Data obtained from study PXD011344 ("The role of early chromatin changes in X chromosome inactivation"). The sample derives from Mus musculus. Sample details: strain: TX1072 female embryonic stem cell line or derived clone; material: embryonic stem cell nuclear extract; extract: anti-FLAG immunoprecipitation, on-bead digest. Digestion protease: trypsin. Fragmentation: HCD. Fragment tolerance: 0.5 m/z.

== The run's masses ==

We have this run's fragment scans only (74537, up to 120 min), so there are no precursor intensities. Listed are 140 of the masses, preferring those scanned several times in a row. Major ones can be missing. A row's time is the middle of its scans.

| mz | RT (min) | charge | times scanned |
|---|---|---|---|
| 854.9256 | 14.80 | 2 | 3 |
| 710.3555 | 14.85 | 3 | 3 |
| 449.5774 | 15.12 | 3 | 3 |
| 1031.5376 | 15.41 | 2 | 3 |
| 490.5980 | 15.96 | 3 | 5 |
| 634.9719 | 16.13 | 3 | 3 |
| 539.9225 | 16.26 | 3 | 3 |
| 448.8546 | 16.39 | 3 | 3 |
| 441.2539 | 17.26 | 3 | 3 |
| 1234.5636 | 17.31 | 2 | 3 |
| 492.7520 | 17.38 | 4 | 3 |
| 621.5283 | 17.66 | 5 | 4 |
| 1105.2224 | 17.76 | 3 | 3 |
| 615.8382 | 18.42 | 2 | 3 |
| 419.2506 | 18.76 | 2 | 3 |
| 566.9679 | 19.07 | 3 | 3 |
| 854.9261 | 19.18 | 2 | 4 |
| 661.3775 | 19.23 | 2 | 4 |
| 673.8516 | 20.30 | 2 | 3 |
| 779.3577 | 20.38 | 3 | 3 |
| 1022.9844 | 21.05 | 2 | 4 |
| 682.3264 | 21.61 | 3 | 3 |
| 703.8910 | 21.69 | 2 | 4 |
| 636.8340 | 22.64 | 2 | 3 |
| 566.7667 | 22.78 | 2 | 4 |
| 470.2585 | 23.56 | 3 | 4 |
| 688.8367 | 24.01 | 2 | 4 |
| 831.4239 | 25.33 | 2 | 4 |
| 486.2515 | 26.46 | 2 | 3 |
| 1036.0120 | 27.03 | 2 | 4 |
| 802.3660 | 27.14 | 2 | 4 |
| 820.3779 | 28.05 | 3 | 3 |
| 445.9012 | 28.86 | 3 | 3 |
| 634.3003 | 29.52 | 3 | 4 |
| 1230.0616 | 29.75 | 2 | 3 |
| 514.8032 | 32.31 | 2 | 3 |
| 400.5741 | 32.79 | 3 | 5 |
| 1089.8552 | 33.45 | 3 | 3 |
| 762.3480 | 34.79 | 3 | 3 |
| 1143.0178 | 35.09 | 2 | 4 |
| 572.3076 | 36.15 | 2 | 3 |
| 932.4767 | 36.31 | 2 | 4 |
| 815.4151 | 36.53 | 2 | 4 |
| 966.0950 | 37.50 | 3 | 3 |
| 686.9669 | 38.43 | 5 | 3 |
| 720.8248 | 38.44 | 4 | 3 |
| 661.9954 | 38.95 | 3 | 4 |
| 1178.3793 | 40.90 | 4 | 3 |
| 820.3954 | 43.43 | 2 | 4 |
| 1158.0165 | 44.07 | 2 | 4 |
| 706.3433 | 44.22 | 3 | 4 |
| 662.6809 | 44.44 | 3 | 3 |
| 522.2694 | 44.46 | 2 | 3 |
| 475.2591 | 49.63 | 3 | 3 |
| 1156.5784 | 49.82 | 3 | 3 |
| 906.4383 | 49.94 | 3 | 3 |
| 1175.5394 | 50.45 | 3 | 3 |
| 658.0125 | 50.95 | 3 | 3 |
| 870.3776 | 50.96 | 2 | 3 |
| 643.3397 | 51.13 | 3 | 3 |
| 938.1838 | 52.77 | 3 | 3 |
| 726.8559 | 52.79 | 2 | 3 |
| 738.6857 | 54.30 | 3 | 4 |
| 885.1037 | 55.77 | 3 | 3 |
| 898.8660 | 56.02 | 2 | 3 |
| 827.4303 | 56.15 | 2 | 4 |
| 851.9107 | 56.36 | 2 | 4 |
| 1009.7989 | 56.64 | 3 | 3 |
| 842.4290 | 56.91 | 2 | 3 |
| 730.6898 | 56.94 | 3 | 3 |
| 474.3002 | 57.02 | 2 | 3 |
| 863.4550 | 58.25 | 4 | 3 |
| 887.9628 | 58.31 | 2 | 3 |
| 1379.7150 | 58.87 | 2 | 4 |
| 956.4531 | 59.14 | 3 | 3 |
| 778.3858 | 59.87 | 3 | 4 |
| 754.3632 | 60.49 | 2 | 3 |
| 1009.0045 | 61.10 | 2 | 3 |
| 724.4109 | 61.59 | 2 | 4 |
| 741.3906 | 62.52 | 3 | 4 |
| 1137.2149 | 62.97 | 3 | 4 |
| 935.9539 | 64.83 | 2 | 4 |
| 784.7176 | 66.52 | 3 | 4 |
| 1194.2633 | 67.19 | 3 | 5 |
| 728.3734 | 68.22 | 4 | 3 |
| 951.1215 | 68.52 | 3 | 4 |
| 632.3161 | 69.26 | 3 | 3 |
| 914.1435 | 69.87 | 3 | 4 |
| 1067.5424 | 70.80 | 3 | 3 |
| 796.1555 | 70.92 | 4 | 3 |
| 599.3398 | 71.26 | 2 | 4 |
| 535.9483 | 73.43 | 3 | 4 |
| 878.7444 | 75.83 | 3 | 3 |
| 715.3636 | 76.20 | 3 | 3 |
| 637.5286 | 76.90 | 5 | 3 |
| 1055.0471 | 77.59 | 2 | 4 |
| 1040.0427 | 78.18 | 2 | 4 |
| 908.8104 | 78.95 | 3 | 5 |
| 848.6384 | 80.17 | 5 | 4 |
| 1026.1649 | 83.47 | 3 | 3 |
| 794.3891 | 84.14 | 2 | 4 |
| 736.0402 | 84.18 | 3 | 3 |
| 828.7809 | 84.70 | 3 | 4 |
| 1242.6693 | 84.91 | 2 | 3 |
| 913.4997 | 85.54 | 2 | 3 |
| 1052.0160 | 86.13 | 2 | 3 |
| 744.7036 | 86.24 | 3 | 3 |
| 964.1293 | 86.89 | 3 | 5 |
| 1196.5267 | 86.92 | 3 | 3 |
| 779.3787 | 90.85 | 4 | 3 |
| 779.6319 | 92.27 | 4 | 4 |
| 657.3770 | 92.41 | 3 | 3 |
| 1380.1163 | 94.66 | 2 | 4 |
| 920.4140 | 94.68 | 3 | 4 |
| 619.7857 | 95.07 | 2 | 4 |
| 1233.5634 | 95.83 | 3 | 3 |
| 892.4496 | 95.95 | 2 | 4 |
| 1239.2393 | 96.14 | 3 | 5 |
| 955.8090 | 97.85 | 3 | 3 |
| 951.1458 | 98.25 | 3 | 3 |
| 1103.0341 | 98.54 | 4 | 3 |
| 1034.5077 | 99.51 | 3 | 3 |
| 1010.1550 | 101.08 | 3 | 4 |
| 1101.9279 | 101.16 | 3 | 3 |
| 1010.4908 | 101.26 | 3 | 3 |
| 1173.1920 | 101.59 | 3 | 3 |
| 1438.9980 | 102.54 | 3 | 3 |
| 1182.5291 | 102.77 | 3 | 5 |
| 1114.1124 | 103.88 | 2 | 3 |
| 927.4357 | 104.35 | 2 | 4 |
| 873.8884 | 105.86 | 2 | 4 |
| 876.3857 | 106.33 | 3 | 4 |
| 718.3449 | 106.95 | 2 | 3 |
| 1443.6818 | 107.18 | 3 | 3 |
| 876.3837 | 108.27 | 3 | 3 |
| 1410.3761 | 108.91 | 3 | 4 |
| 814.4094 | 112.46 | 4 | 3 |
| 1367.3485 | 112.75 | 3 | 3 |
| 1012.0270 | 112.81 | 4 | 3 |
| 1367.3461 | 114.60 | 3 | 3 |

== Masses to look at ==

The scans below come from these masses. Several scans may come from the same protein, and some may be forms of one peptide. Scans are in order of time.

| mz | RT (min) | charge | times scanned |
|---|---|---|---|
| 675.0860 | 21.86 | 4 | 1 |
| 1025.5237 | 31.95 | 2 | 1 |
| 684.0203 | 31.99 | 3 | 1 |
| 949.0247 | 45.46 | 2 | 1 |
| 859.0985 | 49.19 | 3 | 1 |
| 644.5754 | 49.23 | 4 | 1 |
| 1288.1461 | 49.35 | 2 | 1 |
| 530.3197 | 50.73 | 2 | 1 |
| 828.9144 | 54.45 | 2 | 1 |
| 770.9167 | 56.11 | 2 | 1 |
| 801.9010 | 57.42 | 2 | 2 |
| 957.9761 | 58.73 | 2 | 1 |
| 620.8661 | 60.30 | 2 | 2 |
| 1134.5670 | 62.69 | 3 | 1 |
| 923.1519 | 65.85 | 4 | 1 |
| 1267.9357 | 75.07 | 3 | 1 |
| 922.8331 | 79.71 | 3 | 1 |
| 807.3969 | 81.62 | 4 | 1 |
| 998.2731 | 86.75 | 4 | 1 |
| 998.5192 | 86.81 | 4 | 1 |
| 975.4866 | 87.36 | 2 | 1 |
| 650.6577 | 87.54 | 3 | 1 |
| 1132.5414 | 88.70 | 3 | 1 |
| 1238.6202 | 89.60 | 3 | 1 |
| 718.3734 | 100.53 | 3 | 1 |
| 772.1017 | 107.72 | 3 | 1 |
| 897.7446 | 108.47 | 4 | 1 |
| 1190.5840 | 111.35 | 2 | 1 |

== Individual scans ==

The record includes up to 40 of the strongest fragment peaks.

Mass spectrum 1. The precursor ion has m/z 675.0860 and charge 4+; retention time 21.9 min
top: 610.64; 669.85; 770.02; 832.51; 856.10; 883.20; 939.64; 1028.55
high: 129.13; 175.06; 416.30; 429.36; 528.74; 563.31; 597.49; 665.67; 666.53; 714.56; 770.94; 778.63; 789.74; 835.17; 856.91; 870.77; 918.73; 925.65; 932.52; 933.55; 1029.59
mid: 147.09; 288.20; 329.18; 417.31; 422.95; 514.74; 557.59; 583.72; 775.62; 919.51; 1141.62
Assigned peaks:
329.18	y3 +GPR
563.31	y5 +PH
528.74	y9^2+
597.49	y10^2+ +H
714.56	y12^2+ +AY
778.63	y13^2+ +Q
835.17	y14^2+ +I
870.77	y15^2+ +A
789.74	y20^3+
832.51	y21^3+ +Q
856.10	y22^3+ +A
422.95	b7^2+
1028.55	b9 +LA
514.74	b9^2+
1141.62	b10 +I
175.06	y1 or a2
1029.59	b9 isotope
Hits:
1. MAQERLDLAIQAYHHQNNPHGPR picked at isotope +1 (almost certain)
Source protein: Gap junction gamma-1 protein (Gjc1, P28229)

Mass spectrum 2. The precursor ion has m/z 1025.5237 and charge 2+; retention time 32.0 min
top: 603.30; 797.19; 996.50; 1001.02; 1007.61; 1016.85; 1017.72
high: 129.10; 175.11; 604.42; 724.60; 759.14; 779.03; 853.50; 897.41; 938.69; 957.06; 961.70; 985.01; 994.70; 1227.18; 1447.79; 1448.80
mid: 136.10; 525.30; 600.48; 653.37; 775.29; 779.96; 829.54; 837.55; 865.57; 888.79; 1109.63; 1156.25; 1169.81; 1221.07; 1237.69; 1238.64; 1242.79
Assigned peaks:
175.11	y1 +R
994.70	y8
1109.63	y9 +D
1237.69	y10 +Q
1447.79	y12 +PL
724.60	y12^2+
897.41	y15^2+ +ETD
961.70	y16^2+ +E
603.30	b5
938.69	b16^2+
865.57	b15-H2O^2+
1016.85	precursor-H2O^2+
136.10	Y immonium
604.42	b5 isotope
1448.80	y12 isotope
Hits:
1. KEETDPLQDKSISLYQR (almost certain)
Source protein: Protein FAM210A (Fam210a, Q8BGY7)

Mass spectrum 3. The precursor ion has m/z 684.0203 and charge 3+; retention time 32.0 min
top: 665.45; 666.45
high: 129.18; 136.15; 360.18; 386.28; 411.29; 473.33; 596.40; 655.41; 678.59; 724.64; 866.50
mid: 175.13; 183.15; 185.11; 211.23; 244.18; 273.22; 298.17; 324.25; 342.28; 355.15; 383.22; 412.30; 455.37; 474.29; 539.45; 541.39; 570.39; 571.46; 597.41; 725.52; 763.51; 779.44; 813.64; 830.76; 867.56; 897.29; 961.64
The same neutral mass as scan 2, at another charge and at about the same time. Recurring here: scan 2's y1, y12^2+, y15^2+ and y16^2+.
Assigned peaks:
175.13	y1 +R
666.45	y5
779.44	y6 +I
866.50	y7 +S
724.64	y12^2+
897.29	y15^2+ +ETD
961.64	y16^2+ +E
136.15	Y immonium
867.56	y7 isotope
Hits:
1. KEETDPLQDKSISLYQR (almost certain)
Source protein: Protein FAM210A (Fam210a, Q8BGY7)

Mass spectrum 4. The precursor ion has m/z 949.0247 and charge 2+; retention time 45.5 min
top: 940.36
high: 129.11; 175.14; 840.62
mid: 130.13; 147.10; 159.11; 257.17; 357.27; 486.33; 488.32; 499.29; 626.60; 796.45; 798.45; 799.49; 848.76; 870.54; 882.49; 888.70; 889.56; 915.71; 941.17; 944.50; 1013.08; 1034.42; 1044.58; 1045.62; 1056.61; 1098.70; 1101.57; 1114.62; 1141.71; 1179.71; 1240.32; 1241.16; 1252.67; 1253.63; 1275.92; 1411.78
Assigned peaks:
175.14	y1 +R
499.29	y5
882.49	y8 +VHF
1411.78	y13
357.27	b3 +LSR
486.33	b4 +E
1114.62	b10
626.60	b11^2+ +H
257.17	y2-NH3
940.36	precursor-H2O^2+
Hits:
1. LSREPSFVVVHFAGPVR (almost certain)
Source protein: Unconventional myosin-XIX (Myo19, Q5SV80)

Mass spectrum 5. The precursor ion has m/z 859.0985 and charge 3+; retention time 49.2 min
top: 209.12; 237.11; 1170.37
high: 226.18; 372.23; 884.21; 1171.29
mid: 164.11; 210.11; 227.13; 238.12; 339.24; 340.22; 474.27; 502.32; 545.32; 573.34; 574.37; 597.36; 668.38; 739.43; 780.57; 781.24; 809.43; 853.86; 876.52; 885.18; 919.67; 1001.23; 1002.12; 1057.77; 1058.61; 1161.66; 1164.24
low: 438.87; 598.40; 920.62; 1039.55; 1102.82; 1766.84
Assigned peaks:
372.23	y3 +PQK
597.36	y5 +PQ
668.38	y6 +A
739.43	y7 +A
876.52	y8 +H
438.87	y8^2+
1039.55	y9 +Y
1766.84	y15
884.21	y15^2+
919.67	y16^2+ +A
1001.23	y17^2+ +Y
1057.77	y18^2+ +L
1170.37	y20^2+ +PQ
780.57	y20^3+
237.11	b2 +HV
809.43	b7
1102.82	b19^2+
209.12	a2
598.40	y5 isotope
Hits:
1. HVPQLYAPELMQEYHAAPQPQK (almost certain)
Source protein: Unconventional myosin-XIX (Myo19, Q5SV80)

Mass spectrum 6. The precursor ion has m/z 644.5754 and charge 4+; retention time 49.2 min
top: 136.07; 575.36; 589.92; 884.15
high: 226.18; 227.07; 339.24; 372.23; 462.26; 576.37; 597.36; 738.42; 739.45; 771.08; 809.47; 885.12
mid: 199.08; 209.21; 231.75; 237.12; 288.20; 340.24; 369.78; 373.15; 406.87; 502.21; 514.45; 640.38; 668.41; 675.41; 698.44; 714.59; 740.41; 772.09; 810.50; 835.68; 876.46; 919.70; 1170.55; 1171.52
Same neutral mass as scan 5, at another charge and at about the same time. Recurring here: scan 5's y3, y5, y6, y7, y8, y15^2+, y16^2+ and y20^2+.
Assigned peaks:
372.23	y3 +PQK
597.36	y5 +PQ
668.41	y6 +A
739.45	y7 +A
876.46	y8 +H
714.59	y12^2+
771.08	y13^2+ +L
514.45	y13^3+
835.68	y14^2+ +E
884.15	y15^2+ +P
589.92	y15^3+
919.70	y16^2+ +A
1170.55	y20^2+
237.12	b2 +HV
462.26	b4 +PQ
231.75	b4^2+
575.36	b5 +L
288.20	b5^2+
738.42	b6 +Y
369.78	b6^2+
809.47	b7 +A
209.21	a2
136.07	Y immonium
373.15	y3 isotope
576.37	b5 isotope
740.41	y7 isotope
810.50	b7 isotope
Hits:
1. HVPQLYAPELMQEYHAAPQPQK (almost certain)
Source protein: Unconventional myosin-XIX (Myo19, Q5SV80)

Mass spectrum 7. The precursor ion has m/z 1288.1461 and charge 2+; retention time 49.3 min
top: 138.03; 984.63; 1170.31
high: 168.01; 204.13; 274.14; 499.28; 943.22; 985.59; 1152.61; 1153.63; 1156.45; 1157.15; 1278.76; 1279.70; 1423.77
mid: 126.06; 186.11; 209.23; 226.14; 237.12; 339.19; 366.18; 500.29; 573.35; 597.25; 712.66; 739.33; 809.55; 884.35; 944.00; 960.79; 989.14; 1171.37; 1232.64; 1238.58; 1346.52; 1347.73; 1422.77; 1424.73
The same neutral mass as scan 5, at another charge and at about the same time. Shared peaks include scan 5's b2, b7, y5, y7, y15^2+ and y20^2+.
Assigned peaks:
597.25	y5
739.33	y7 +AA
884.35	y15^2+
1170.31	y20^2+
237.12	b2 +HV
809.55	b7
209.23	a2
Hits:
1. HVPQLYAPELMQEYHAAPQPQK (highly likely)
Source protein: Unconventional myosin-XIX (Myo19, Q5SV80)

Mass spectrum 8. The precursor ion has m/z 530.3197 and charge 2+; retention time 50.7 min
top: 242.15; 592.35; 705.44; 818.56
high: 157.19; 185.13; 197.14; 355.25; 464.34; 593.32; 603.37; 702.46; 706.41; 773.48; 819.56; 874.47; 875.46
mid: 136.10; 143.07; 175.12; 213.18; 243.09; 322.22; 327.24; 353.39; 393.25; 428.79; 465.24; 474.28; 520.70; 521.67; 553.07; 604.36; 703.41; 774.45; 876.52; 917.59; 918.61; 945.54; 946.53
Assigned peaks:
175.12	y1 +R
322.22	y2 +F
393.25	y3 +A
464.34	y4 +A
592.35	y5 +Q
705.44	y6 +I
353.39	y6^2+
818.56	y7 +L
917.59	y8 +V
143.07	b2 +AA
242.15	b3 +V
355.25	b4 +L
157.19	y1-H2O
327.24	a4
465.24	y4 isotope
593.32	y5 isotope
706.41	y6 isotope
819.56	y7 isotope
918.61	y8 isotope
Hits:
1. AAVLIQAAFR (almost certain)
Source protein: Unconventional myosin-XIX (Myo19, Q5SV80)

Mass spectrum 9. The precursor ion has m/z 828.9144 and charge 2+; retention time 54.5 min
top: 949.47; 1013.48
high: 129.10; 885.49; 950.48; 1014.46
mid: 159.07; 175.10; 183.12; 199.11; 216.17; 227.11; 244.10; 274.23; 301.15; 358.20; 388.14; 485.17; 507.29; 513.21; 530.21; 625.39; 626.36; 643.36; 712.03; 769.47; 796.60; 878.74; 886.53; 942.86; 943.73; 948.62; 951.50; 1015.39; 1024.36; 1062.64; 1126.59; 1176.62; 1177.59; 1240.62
Assigned peaks: nothing assigned
Hits: unassigned

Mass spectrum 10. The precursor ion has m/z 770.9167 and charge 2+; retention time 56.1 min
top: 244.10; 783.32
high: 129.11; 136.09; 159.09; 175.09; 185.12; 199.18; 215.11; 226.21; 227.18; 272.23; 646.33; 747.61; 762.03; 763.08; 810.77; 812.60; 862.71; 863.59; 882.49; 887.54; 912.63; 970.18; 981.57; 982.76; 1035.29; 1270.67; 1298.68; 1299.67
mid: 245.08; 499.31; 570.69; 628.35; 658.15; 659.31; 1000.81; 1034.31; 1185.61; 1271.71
Compared with scan 4, this peptide measures about 356.22 Da lighter. The peaks in common include that scan's y1, y5 and y8.
Assigned peaks:
175.09	y1 +R
499.31	y5
646.33	y6 +F
783.32	y7 +H
882.49	y8 +V
981.57	y9 +V
658.15	y12^2+ +SFV
659.31	b6
628.35	y6-H2O
199.18	a2
762.03	precursor-H2O^2+
Hits:
1. EPSFVVVHFAGPVR (almost certain)
Source protein: Unconventional myosin-XIX (Myo19, Q5SV80)

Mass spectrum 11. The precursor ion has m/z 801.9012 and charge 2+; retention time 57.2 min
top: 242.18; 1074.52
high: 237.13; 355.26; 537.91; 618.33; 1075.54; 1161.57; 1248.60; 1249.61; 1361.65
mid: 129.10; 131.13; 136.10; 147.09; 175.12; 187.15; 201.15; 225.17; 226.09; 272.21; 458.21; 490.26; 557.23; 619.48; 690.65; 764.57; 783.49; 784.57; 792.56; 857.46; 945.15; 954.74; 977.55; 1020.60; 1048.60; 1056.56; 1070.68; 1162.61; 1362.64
Assigned peaks:
175.12	y1 +R
490.26	y4 +PMS
618.33	y5 +Q
977.55	y8 +PFD
1074.52	y9 +P
537.91	y9^2+
1161.57	y10 +S
1248.60	y11 +S
1361.65	y12 +I
242.18	b2 +LQ
355.26	b3 +I
1056.56	y9-H2O
225.17	b2-NH3
619.48	y5 isotope
1075.54	y9 isotope
1162.61	y10 isotope
1249.61	y11 isotope
1362.64	y12 isotope
Hits:
1. LQISSPPFDQPMSR (almost certain)
Source protein: Cyclin-dependent kinase 17 (Cdk17, Q8K0D0)

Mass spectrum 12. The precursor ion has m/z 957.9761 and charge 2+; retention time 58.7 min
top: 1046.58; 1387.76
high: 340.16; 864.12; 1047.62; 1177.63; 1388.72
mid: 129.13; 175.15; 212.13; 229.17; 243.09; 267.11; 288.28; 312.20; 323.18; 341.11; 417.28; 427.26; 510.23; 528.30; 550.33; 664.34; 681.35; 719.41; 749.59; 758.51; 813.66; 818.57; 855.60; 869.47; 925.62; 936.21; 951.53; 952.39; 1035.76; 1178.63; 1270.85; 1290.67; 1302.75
Assigned peaks:
175.15	y1 +R
288.28	y2 +L
719.41	y6
818.57	y7 +V
1046.58	y9 +PM
1177.63	y10 +M
1290.67	y11 +I
1387.76	y12 +P
758.51	y13^2+ +Q
864.12	y15^2+ +PN
528.30	b5
869.47	b8 +PIM
749.59	y13-H2O^2+
510.23	b5-H2O
1047.62	y9 isotope
1388.72	y12 isotope
Hits:
1. TSPNQPIMPMVTQSDLR (almost certain)
Source protein: NHS-like protein 2 (Nhsl2, B1AXH1)

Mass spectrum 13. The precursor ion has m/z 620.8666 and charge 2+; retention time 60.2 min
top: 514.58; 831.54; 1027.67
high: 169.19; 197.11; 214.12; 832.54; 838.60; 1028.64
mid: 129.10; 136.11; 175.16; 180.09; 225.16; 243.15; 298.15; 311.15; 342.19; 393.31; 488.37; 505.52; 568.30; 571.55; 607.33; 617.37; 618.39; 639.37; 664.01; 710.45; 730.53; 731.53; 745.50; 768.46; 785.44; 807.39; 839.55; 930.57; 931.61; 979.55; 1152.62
Assigned peaks:
175.16	y1 +R
488.37	y4 +TVL
617.37	y5 +E
730.53	y6 +L
831.54	y7 +T
930.57	y8 +V
1027.67	y9 +P
514.58	y9^2+
571.55	y10^2+ +N
214.12	b2 +VN
311.15	b3 +P
505.52	y9-H2O^2+
197.11	b2-NH3
393.31	b4-NH3
607.33	b6-NH3
618.39	y5 isotope
731.53	y6 isotope
832.54	y7 isotope
931.61	y8 isotope
1028.64	y9 isotope
Hits:
1. VNPVTLETVLR (almost certain)
Source protein: Unconventional myosin-XIX (Myo19, Q5SV80)

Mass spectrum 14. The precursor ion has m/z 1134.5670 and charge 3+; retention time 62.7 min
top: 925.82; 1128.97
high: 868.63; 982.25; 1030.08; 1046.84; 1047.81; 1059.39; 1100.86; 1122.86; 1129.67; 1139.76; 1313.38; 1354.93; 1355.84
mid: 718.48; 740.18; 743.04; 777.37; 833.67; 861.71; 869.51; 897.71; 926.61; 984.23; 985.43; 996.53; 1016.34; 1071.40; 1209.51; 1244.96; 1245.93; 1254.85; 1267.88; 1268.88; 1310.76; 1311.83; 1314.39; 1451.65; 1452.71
Assigned peaks:
996.53	y9
1310.76	y12 +GKE
833.67	y15^2+ +LLE
984.23	y17^2+ +WD
1209.51	y21^2+
1244.96	y22^2+ +A
1313.38	y23^2+ +H
777.37	b6
718.48	b12^2+
925.82	b15^2+ +WDL
982.25	b16^2+ +L
1046.84	b17^2+ +E
1267.88	b21^2+
868.63	y8 or b14^2+
1128.97	precursor-H2O^3+
Hits:
1. LNEQYEHASIHLWDLLEGKEKPVCGTTYK (highly likely)
Source protein: Caprin-1 (Caprin1, Q60865)

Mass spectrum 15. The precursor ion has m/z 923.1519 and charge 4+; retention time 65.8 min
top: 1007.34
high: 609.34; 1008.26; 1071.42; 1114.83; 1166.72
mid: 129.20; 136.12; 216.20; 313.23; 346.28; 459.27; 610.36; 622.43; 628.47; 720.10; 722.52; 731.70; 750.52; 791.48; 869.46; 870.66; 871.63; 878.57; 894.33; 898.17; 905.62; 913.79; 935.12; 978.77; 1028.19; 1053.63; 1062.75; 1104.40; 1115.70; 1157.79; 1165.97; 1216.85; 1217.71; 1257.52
Assigned peaks:
346.28	y3 +QAK
459.27	y4 +I
622.43	y5 +Y
750.52	y6 +Q
878.57	y7 +Q
870.66	y14^2+
978.77	y16^2+ +SE
1007.34	y17^2+ +G
1114.83	y19^2+ +SQ
1165.97	y20^2+ +C
1216.85	y21^2+ +T
216.20	b2 +SK
609.34	b5 +DYD
869.46	b7 +PY
1257.52	b11
129.20	y1-H2O
313.23	b3-H2O
935.12	y15^2+ or y25-H2O^3+
1071.42	b9 or y18^2+
136.12	Y immonium
610.36	b5 isotope
Hits:
1. SKDYDPYSDGETCSQGSEDNFDKELQQYIQAK picked at isotope +1 (more likely than not)
2. SKDYDPYSDGETCSQGSEDN[+0.9840]FDKELQQYIQAK (less likely)
3. SKDYDPYSDGETCSQ[+0.9840]GSEDNFDKELQQYIQAK (less likely)
Source protein: Zinc finger CCCH domain-containing protein 8 (Zc3h8, Q9JJ48)

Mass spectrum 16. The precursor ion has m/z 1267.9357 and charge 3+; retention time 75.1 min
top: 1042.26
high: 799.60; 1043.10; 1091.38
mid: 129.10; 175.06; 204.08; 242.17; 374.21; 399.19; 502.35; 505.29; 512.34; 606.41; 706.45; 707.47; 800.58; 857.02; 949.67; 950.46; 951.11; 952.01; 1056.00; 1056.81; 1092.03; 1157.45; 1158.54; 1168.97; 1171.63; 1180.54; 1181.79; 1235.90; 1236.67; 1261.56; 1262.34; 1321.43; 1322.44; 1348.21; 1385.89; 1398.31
Assigned peaks:
175.06	y1 +R
505.29	y4 +AMQ
799.60	y13^2+
857.02	y14^2+ +D
1042.26	y18^2+
1171.63	y21^2+ +SGD
1235.90	y22^2+ +E
1321.43	y24^2+ +GI
1385.89	y25^2+ +E
1091.38	y29^3+
399.19	b4-H2O
512.34	b5-H2O
502.35	a5
1261.56	precursor-H2O^3+
Hits:
1. ISESIPYLKEGIESGDPGTDDGRFYFHLGDAMQR picked at isotope +1 (highly likely)
Source protein: Aspartyl/asparaginyl beta-hydroxylase (Asph, Q8BSY0)

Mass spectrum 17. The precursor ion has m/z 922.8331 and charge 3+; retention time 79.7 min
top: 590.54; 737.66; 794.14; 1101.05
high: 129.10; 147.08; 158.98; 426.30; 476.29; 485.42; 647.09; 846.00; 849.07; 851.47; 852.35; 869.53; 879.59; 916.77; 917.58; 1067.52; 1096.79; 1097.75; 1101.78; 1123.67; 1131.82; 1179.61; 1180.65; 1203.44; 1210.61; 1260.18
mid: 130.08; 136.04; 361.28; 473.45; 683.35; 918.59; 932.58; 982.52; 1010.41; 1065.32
Assigned peaks:
147.08	y1 +K
361.28	y3 +LT
476.29	y4 +D
485.42	y8^2+
1179.61	y10 +PL
590.54	y10^2+
647.09	y11^2+ +I
1097.75	y19^2+
158.98	b2 +AS
737.66	b14^2+
794.14	b15^2+ +I
1203.44	b22^2+
129.10	y1-H2O
916.77	precursor-H2O^3+
1180.65	y10 isotope
Hits:
1. ASLKGDLREFLGGEIPLHQLDDLTK picked at isotope +1 (highly likely)
Source protein: Unconventional myosin-XIX (Myo19, Q5SV80)

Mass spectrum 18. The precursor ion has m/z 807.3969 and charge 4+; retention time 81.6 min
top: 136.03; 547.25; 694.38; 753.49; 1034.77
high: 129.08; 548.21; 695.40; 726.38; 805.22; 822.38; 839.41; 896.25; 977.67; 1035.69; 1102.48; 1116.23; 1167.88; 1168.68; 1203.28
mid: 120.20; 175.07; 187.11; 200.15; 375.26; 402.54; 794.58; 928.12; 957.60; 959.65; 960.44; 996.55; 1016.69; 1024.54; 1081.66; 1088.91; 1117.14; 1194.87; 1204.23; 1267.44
Assigned peaks:
175.07	y1 +R
375.26	y3 +IS
547.25	y5 +GD
694.38	y6 +F
822.38	y7 +Q
996.55	y9 +CA
1102.48	y19^2+
1194.87	y21^2+ +PS
1024.54	y27^3+
726.38	b7
896.25	b17^2+
977.67	b18^2+ +Y
1034.77	b19^2+ +N
1116.23	b20^2+ +Y
1167.88	b21^2+ +C
1203.28	b22^2+ +A
1267.44	b23^2+ +Q
129.08	a2
839.41	b16^2+ or b8
120.20	F immonium
136.03	Y immonium
548.21	y5 isotope
695.40	y6 isotope
Hits:
1. GVVYLGHLPSTLSESHIYNYCAQFGDISR (almost certain)
Source protein: MKI67 FHA domain-interacting nucleolar phosphoprotein (Nifk, Q91VE6)

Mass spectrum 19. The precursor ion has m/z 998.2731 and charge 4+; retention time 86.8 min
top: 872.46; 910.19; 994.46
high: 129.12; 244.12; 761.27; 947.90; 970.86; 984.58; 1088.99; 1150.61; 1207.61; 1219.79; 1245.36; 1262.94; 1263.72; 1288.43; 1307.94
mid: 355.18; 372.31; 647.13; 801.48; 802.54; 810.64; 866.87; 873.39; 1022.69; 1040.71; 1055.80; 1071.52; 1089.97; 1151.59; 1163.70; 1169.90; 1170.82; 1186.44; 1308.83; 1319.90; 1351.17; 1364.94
Assigned peaks:
244.12	y2 +PK
372.31	y3 +K
801.48	y7
1150.61	y10 +SMM
1263.72	y11 +L
984.58	y27^3+
1055.80	y29^3+ +TL
1088.99	y30^3+ +V
1169.90	y32^3+ +QD
1207.61	y33^3+ +I
1245.36	y34^3+ +I
1288.43	y35^3+ +E
1040.71	b9
647.13	b11^2+ +HD
761.27	b13^2+ +LD
1307.94	b24^2+
872.46	b24^3+
910.19	b25^3+ +I
947.90	b26^3+ +L
129.12	y1-H2O
1022.69	b9-H2O
355.18	y3-NH3 or b6-H2O^2+
810.64	b14^2+ or y14^2+
1163.70	b32^3+ or y32-H2O^3+
1186.44	y22^2+ or b22^2+
1151.59	y10 isotope
Hits:
1. KEIIQDVTLHDLDVANARPQGGQDILSMMGQLMKPK (almost certain)
Source protein: RuvB-like 1 (Ruvbl1, P60122)

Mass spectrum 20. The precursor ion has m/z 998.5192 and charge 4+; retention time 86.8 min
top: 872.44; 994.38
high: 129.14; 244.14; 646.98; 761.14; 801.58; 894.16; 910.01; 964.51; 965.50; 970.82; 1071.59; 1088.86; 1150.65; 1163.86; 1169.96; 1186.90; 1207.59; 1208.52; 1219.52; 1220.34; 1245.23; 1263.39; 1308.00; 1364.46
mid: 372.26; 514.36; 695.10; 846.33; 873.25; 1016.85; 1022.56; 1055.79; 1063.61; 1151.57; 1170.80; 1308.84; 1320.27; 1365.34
Assigned peaks:
244.14	y2 +PK
372.26	y3 +K
801.58	y7
1063.61	y9 +MM
1263.39	y11 +LS
1055.79	y29^3+
1088.86	y30^3+ +V
1169.96	y32^3+ +QD
1207.59	y33^3+ +I
1245.23	y34^3+ +I
646.98	b11^2+
761.14	b13^2+ +LD
846.33	b15^2+ +VA
1016.85	b18^2+ +NAR
1308.00	b24^2+
872.44	b24^3+
1364.46	b25^2+ +I
910.01	b25^3+
129.14	y1-H2O
1022.56	b9-H2O
1150.65	y10 or y21^2+
Hits:
1. KEIIQDVTLHDLDVANARPQGGQDILSMMGQLMKPK picked at isotope +1 (less likely)
2. KEIIQDVTLHDLDVAN[+0.9840]ARPQGGQDILSMMGQLMKPK (less likely)
3. KEIIQDVTLHDLDVANARPQGGQ[+0.9840]DILSMMGQLMKPK (less likely)
4. KEIIQDVTLHDLDVANARPQ[+0.9840]GGQDILSMMGQLMKPK (less likely)
Source protein: RuvB-like 1 (Ruvbl1, P60122), if the peptide is right

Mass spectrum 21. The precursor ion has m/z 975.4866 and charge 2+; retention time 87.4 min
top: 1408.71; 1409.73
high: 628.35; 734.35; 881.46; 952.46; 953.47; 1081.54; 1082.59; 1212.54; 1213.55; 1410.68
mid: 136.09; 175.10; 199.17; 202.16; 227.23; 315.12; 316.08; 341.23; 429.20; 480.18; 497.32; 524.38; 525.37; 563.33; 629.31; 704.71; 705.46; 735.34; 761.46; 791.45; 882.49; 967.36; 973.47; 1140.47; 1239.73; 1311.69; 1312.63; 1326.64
Assigned peaks:
175.10	y1 +R
563.33	y5
734.35	y7 +GN
881.46	y8 +F
952.46	y9 +A
1081.54	y10 +E
1212.54	y11 +M
1311.69	y12 +V
1408.71	y13 +P
227.23	b2 +IL
341.23	b3 +N
524.38	b5-H2O
525.37	b5-NH3
199.17	a2
735.34	y7 isotope
882.49	y8 isotope
1082.59	y10 isotope
1213.55	y11 isotope
1312.63	y12 isotope
1409.73	y13 isotope
Hits:
1. ILNSNPVMEAFGNACTLR (almost certain)
Source protein: Unconventional myosin-XIX (Myo19, Q5SV80)

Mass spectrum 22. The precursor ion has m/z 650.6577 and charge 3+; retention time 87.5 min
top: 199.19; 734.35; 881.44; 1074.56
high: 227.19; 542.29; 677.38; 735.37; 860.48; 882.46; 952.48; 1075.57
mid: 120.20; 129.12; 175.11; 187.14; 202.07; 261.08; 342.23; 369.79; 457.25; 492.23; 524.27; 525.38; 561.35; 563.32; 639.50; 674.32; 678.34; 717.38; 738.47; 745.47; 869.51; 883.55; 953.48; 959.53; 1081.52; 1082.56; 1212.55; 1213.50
Same neutral mass as scan 21, in a different charge state and at about the same time. Shared peaks include scan 21's b2, y1, y5, y7, y8, y9, y10 and y11.
Assigned peaks:
175.11	y1 +R
492.23	y4 +CTL
563.32	y5 +A
677.38	y6 +N
734.35	y7 +G
881.44	y8 +F
952.48	y9 +A
1081.52	y10 +E
1212.55	y11 +M
227.19	b2 +IL
542.29	b5 +NSN
639.50	b6 +P
738.47	b7 +V
369.79	b7^2+
869.51	b8 +M
717.38	y7-NH3
524.27	b5-H2O
199.19	a2
120.20	F immonium
678.34	y6 isotope
735.37	y7 isotope
882.46	y8 isotope
953.48	y9 isotope
1082.56	y10 isotope
1213.50	y11 isotope
Hits:
1. ILNSNPVMEAFGNACTLR (almost certain)
Source protein: Unconventional myosin-XIX (Myo19, Q5SV80)

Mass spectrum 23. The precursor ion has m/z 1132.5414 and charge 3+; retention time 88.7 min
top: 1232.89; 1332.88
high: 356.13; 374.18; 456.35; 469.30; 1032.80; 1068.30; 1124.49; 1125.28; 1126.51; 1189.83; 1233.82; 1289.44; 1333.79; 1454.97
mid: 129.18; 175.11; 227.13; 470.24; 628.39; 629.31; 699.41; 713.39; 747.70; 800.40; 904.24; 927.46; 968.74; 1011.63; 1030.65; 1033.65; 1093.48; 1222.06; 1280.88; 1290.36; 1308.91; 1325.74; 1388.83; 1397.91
Assigned peaks:
456.35	y4
699.41	y6 +NE
904.24	y16^2+
1032.80	y18^2+ +EQ
1068.30	y19^2+ +A
1124.49	y20^2+ +L
1232.89	y22^2+ +SE
1289.44	y23^2+ +L
1454.97	y26^2+ +DES
374.18	b4
129.18	y1-H2O
1011.63	y9-H2O
356.13	b4-H2O
469.30	b5-H2O
713.39	b7-H2O
800.40	b8-H2O
1332.88	y24^2+ or y12
Hits:
1. GSQTIDESLSELAEQMTIEESSSKDNEPIVK picked at isotope +1 (more likely than not)
Source protein: Cyclin-dependent kinase 17 (Cdk17, Q8K0D0), if the peptide is right

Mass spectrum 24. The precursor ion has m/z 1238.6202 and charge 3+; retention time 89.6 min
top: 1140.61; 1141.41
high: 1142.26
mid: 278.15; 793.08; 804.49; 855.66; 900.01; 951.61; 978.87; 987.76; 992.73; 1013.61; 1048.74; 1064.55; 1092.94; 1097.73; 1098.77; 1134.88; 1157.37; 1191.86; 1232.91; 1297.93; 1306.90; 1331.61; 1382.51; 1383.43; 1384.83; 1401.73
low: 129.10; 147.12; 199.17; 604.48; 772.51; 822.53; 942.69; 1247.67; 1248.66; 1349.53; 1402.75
Assigned peaks:
822.53	y7
951.61	y8 +E
1064.55	y9 +L
1191.86	y22^2+
1297.93	y24^2+ +PD
1349.53	y25^2+ +C
900.01	y25^3+
278.15	b5^2+
1331.61	b12
804.49	y7-H2O
1401.73	y12-NH3
199.17	b2-NH3
1402.75	y12-NH3 isotope
Hits:
1. KSPLQYADICPDPSASCVTGFNQILLESHRPVQV picked at isotope +1 (about even)
2. KSPLQYADICPDPSASCVTGFN[+0.9840]QILLESHRPVQV (less likely)
Either deamidation, or the instrument picked a heavier isotope.
Source protein: Unconventional myosin-XIX (Myo19, Q5SV80), if the peptide is right

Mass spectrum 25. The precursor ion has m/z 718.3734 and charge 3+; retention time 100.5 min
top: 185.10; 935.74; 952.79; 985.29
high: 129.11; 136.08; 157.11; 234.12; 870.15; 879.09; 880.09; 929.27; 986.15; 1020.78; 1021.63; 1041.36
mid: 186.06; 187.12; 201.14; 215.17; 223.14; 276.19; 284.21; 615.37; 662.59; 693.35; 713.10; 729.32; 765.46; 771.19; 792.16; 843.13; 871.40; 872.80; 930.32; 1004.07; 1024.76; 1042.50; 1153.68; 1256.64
Assigned peaks:
234.12	y2 +SK
1041.36	y9
1256.64	y11 +SK
879.09	y15^2+
935.74	y16^2+ +L
985.29	y17^2+ +V
1020.78	y18^2+ +A
185.10	b2 +IA
284.21	b3 +V
1004.07	b18^2+
129.11	y1-H2O
157.11	a2
1042.50	y9 isotope
Hits:
1. IAVLEEELSKATELFMDSK (highly likely)
Source protein: Kinesin-like protein KIF11 (Kif11, Q6P9P6)

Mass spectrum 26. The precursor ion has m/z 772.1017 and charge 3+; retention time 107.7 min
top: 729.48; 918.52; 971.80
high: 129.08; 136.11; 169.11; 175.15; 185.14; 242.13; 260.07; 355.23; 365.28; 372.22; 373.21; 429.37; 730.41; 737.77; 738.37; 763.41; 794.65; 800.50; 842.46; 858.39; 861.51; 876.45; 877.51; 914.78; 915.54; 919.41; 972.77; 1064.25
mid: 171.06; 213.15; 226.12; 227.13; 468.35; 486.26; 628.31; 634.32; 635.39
Assigned peaks:
175.15	y1 +R
634.32	y5
763.41	y6 +E
876.45	y7 +L
737.77	y12^2+
794.65	y13^2+ +L
914.78	y15^2+ +LQ
971.80	y16^2+ +L
260.07	b3 +TSA
486.26	b5 +LL
171.06	b2-H2O
242.13	b3-H2O
355.23	b4-H2O
468.35	b5-H2O
858.39	y14^2+ or y7-H2O
877.51	y7 isotope
Hits:
1. TSALLLQLPEKMLLESMQIR (almost certain)
Source protein: Unconventional myosin-XIX (Myo19, Q5SV80)

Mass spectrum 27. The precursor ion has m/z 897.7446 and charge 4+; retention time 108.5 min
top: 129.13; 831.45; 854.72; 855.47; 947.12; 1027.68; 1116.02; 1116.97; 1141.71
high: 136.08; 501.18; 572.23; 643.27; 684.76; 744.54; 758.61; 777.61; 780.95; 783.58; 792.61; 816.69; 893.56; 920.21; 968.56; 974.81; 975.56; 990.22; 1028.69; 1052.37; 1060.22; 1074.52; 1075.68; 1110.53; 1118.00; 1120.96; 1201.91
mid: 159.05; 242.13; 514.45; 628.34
Assigned peaks:
514.45	y9^2+
1141.71	y10 +N
1074.52	b10
1060.22	b19^2+
1110.53	b20^2+ +T
783.58	b21^3+ +K
816.69	b22^3+ +V
854.72	b23^3+ +N
777.61	b21-H2O^3+
831.45	b7 or y7
920.21	y25^3+ or b25^3+
1027.68	y9 or y18^2+
893.56	precursor-H2O^4+
Hits:
1. GDLREFLGGEIPLHQLDDLTKVNPVTLETVLR (highly likely)
Source protein: Unconventional myosin-XIX (Myo19, Q5SV80)

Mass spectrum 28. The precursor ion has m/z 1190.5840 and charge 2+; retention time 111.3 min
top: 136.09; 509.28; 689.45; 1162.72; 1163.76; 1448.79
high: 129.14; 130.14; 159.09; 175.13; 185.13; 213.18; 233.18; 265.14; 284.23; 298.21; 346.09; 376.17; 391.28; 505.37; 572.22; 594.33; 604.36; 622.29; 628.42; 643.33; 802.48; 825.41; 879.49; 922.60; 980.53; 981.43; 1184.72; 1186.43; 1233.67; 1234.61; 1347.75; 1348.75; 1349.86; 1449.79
Assigned peaks:
391.28	y3 +PFK
505.37	y4 +N
689.45	y6 +AL
1162.72	y11
1233.67	y12 +A
1347.75	y13 +N
1448.79	y14 +T
265.14	b2 +YT
509.28	b4 +ED
622.29	b5 +I
129.14	y1-H2O
376.17	b3-H2O
604.36	b5-H2O
594.33	a5
1163.76	y11 isotope
1234.61	y12 isotope
1449.79	y14 isotope
Hits:
1. YTEDIFYTNAGCTLVALNPFK (almost certain)
Source protein: Unconventional myosin-XIX (Myo19, Q5SV80)

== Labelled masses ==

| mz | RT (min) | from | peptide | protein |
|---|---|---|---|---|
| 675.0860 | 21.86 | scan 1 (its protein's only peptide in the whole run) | MAQERLDLAIQAYHHQNNPHGPR picked at isotope +1 | Gjc1 (rests on one peptide) |
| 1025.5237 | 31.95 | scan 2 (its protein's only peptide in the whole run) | KEETDPLQDKSISLYQR | Fam210a (rests on one peptide) |
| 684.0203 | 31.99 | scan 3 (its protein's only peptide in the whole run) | KEETDPLQDKSISLYQR | Fam210a (rests on one peptide) |
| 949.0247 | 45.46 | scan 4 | LSREPSFVVVHFAGPVR | Myo19 |
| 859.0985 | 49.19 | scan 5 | HVPQLYAPELMQEYHAAPQPQK | Myo19 |
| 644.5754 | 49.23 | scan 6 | HVPQLYAPELMQEYHAAPQPQK | Myo19 |
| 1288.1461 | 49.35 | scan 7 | HVPQLYAPELMQEYHAAPQPQK | Myo19 |
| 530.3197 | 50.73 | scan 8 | AAVLIQAAFR | Myo19 |
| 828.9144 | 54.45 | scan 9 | unlabelled | - |
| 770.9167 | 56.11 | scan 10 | EPSFVVVHFAGPVR | Myo19 |
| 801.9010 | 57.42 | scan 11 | LQISSPPFDQPMSR | Cdk17 |
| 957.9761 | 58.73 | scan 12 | TSPNQPIMPMVTQSDLR | Nhsl2 |
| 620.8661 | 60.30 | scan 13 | VNPVTLETVLR | Myo19 |
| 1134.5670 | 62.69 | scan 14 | LNEQYEHASIHLWDLLEGKEKPVCGTTYK | Caprin1 |
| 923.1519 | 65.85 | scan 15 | SKDYDPYSDGETCSQGSEDNFDKELQQYIQAK picked at isotope +1 (modification uncertain) | Zc3h8 |
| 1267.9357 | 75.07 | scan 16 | ISESIPYLKEGIESGDPGTDDGRFYFHLGDAMQR picked at isotope +1 | Asph |
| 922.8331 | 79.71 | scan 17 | ASLKGDLREFLGGEIPLHQLDDLTK picked at isotope +1 | Myo19 |
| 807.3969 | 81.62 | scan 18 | GVVYLGHLPSTLSESHIYNYCAQFGDISR | Nifk |
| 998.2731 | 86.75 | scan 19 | KEIIQDVTLHDLDVANARPQGGQDILSMMGQLMKPK | Ruvbl1 |
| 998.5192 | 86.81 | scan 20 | KEIIQDVTLHDLDVANARPQGGQDILSMMGQLMKPK picked at isotope +1 (only a guess) | Ruvbl1, if the peptide is right |
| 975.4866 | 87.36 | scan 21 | ILNSNPVMEAFGNACTLR | Myo19 |
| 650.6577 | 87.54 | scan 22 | ILNSNPVMEAFGNACTLR | Myo19 |
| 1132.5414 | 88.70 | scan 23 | GSQTIDESLSELAEQMTIEESSSKDNEPIVK picked at isotope +1 (uncertain) | Cdk17, if the peptide is right |
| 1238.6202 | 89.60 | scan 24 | KSPLQYADICPDPSASCVTGFNQILLESHRPVQV picked at isotope +1 (uncertain) | Myo19, if the peptide is right |
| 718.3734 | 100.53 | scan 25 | IAVLEEELSKATELFMDSK | Kif11 |
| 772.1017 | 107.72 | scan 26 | TSALLLQLPEKMLLESMQIR | Myo19 |
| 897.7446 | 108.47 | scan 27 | GDLREFLGGEIPLHQLDDLTKVNPVTLETVLR | Myo19 |
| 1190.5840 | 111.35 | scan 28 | YTEDIFYTNAGCTLVALNPFK | Myo19 |

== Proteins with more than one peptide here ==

- Scans 4, 5, 6, 7, 8, 10, 13, 17, 21, 22, 26, 27 and 28: 10 peptides of Unconventional myosin-XIX (Myo19, Q5SV80). These scans cover residues 18-53, 59-101, 172-189, 333-352, 521-537 and 786-795 of its 963 residues. Scan 24 may belong here too.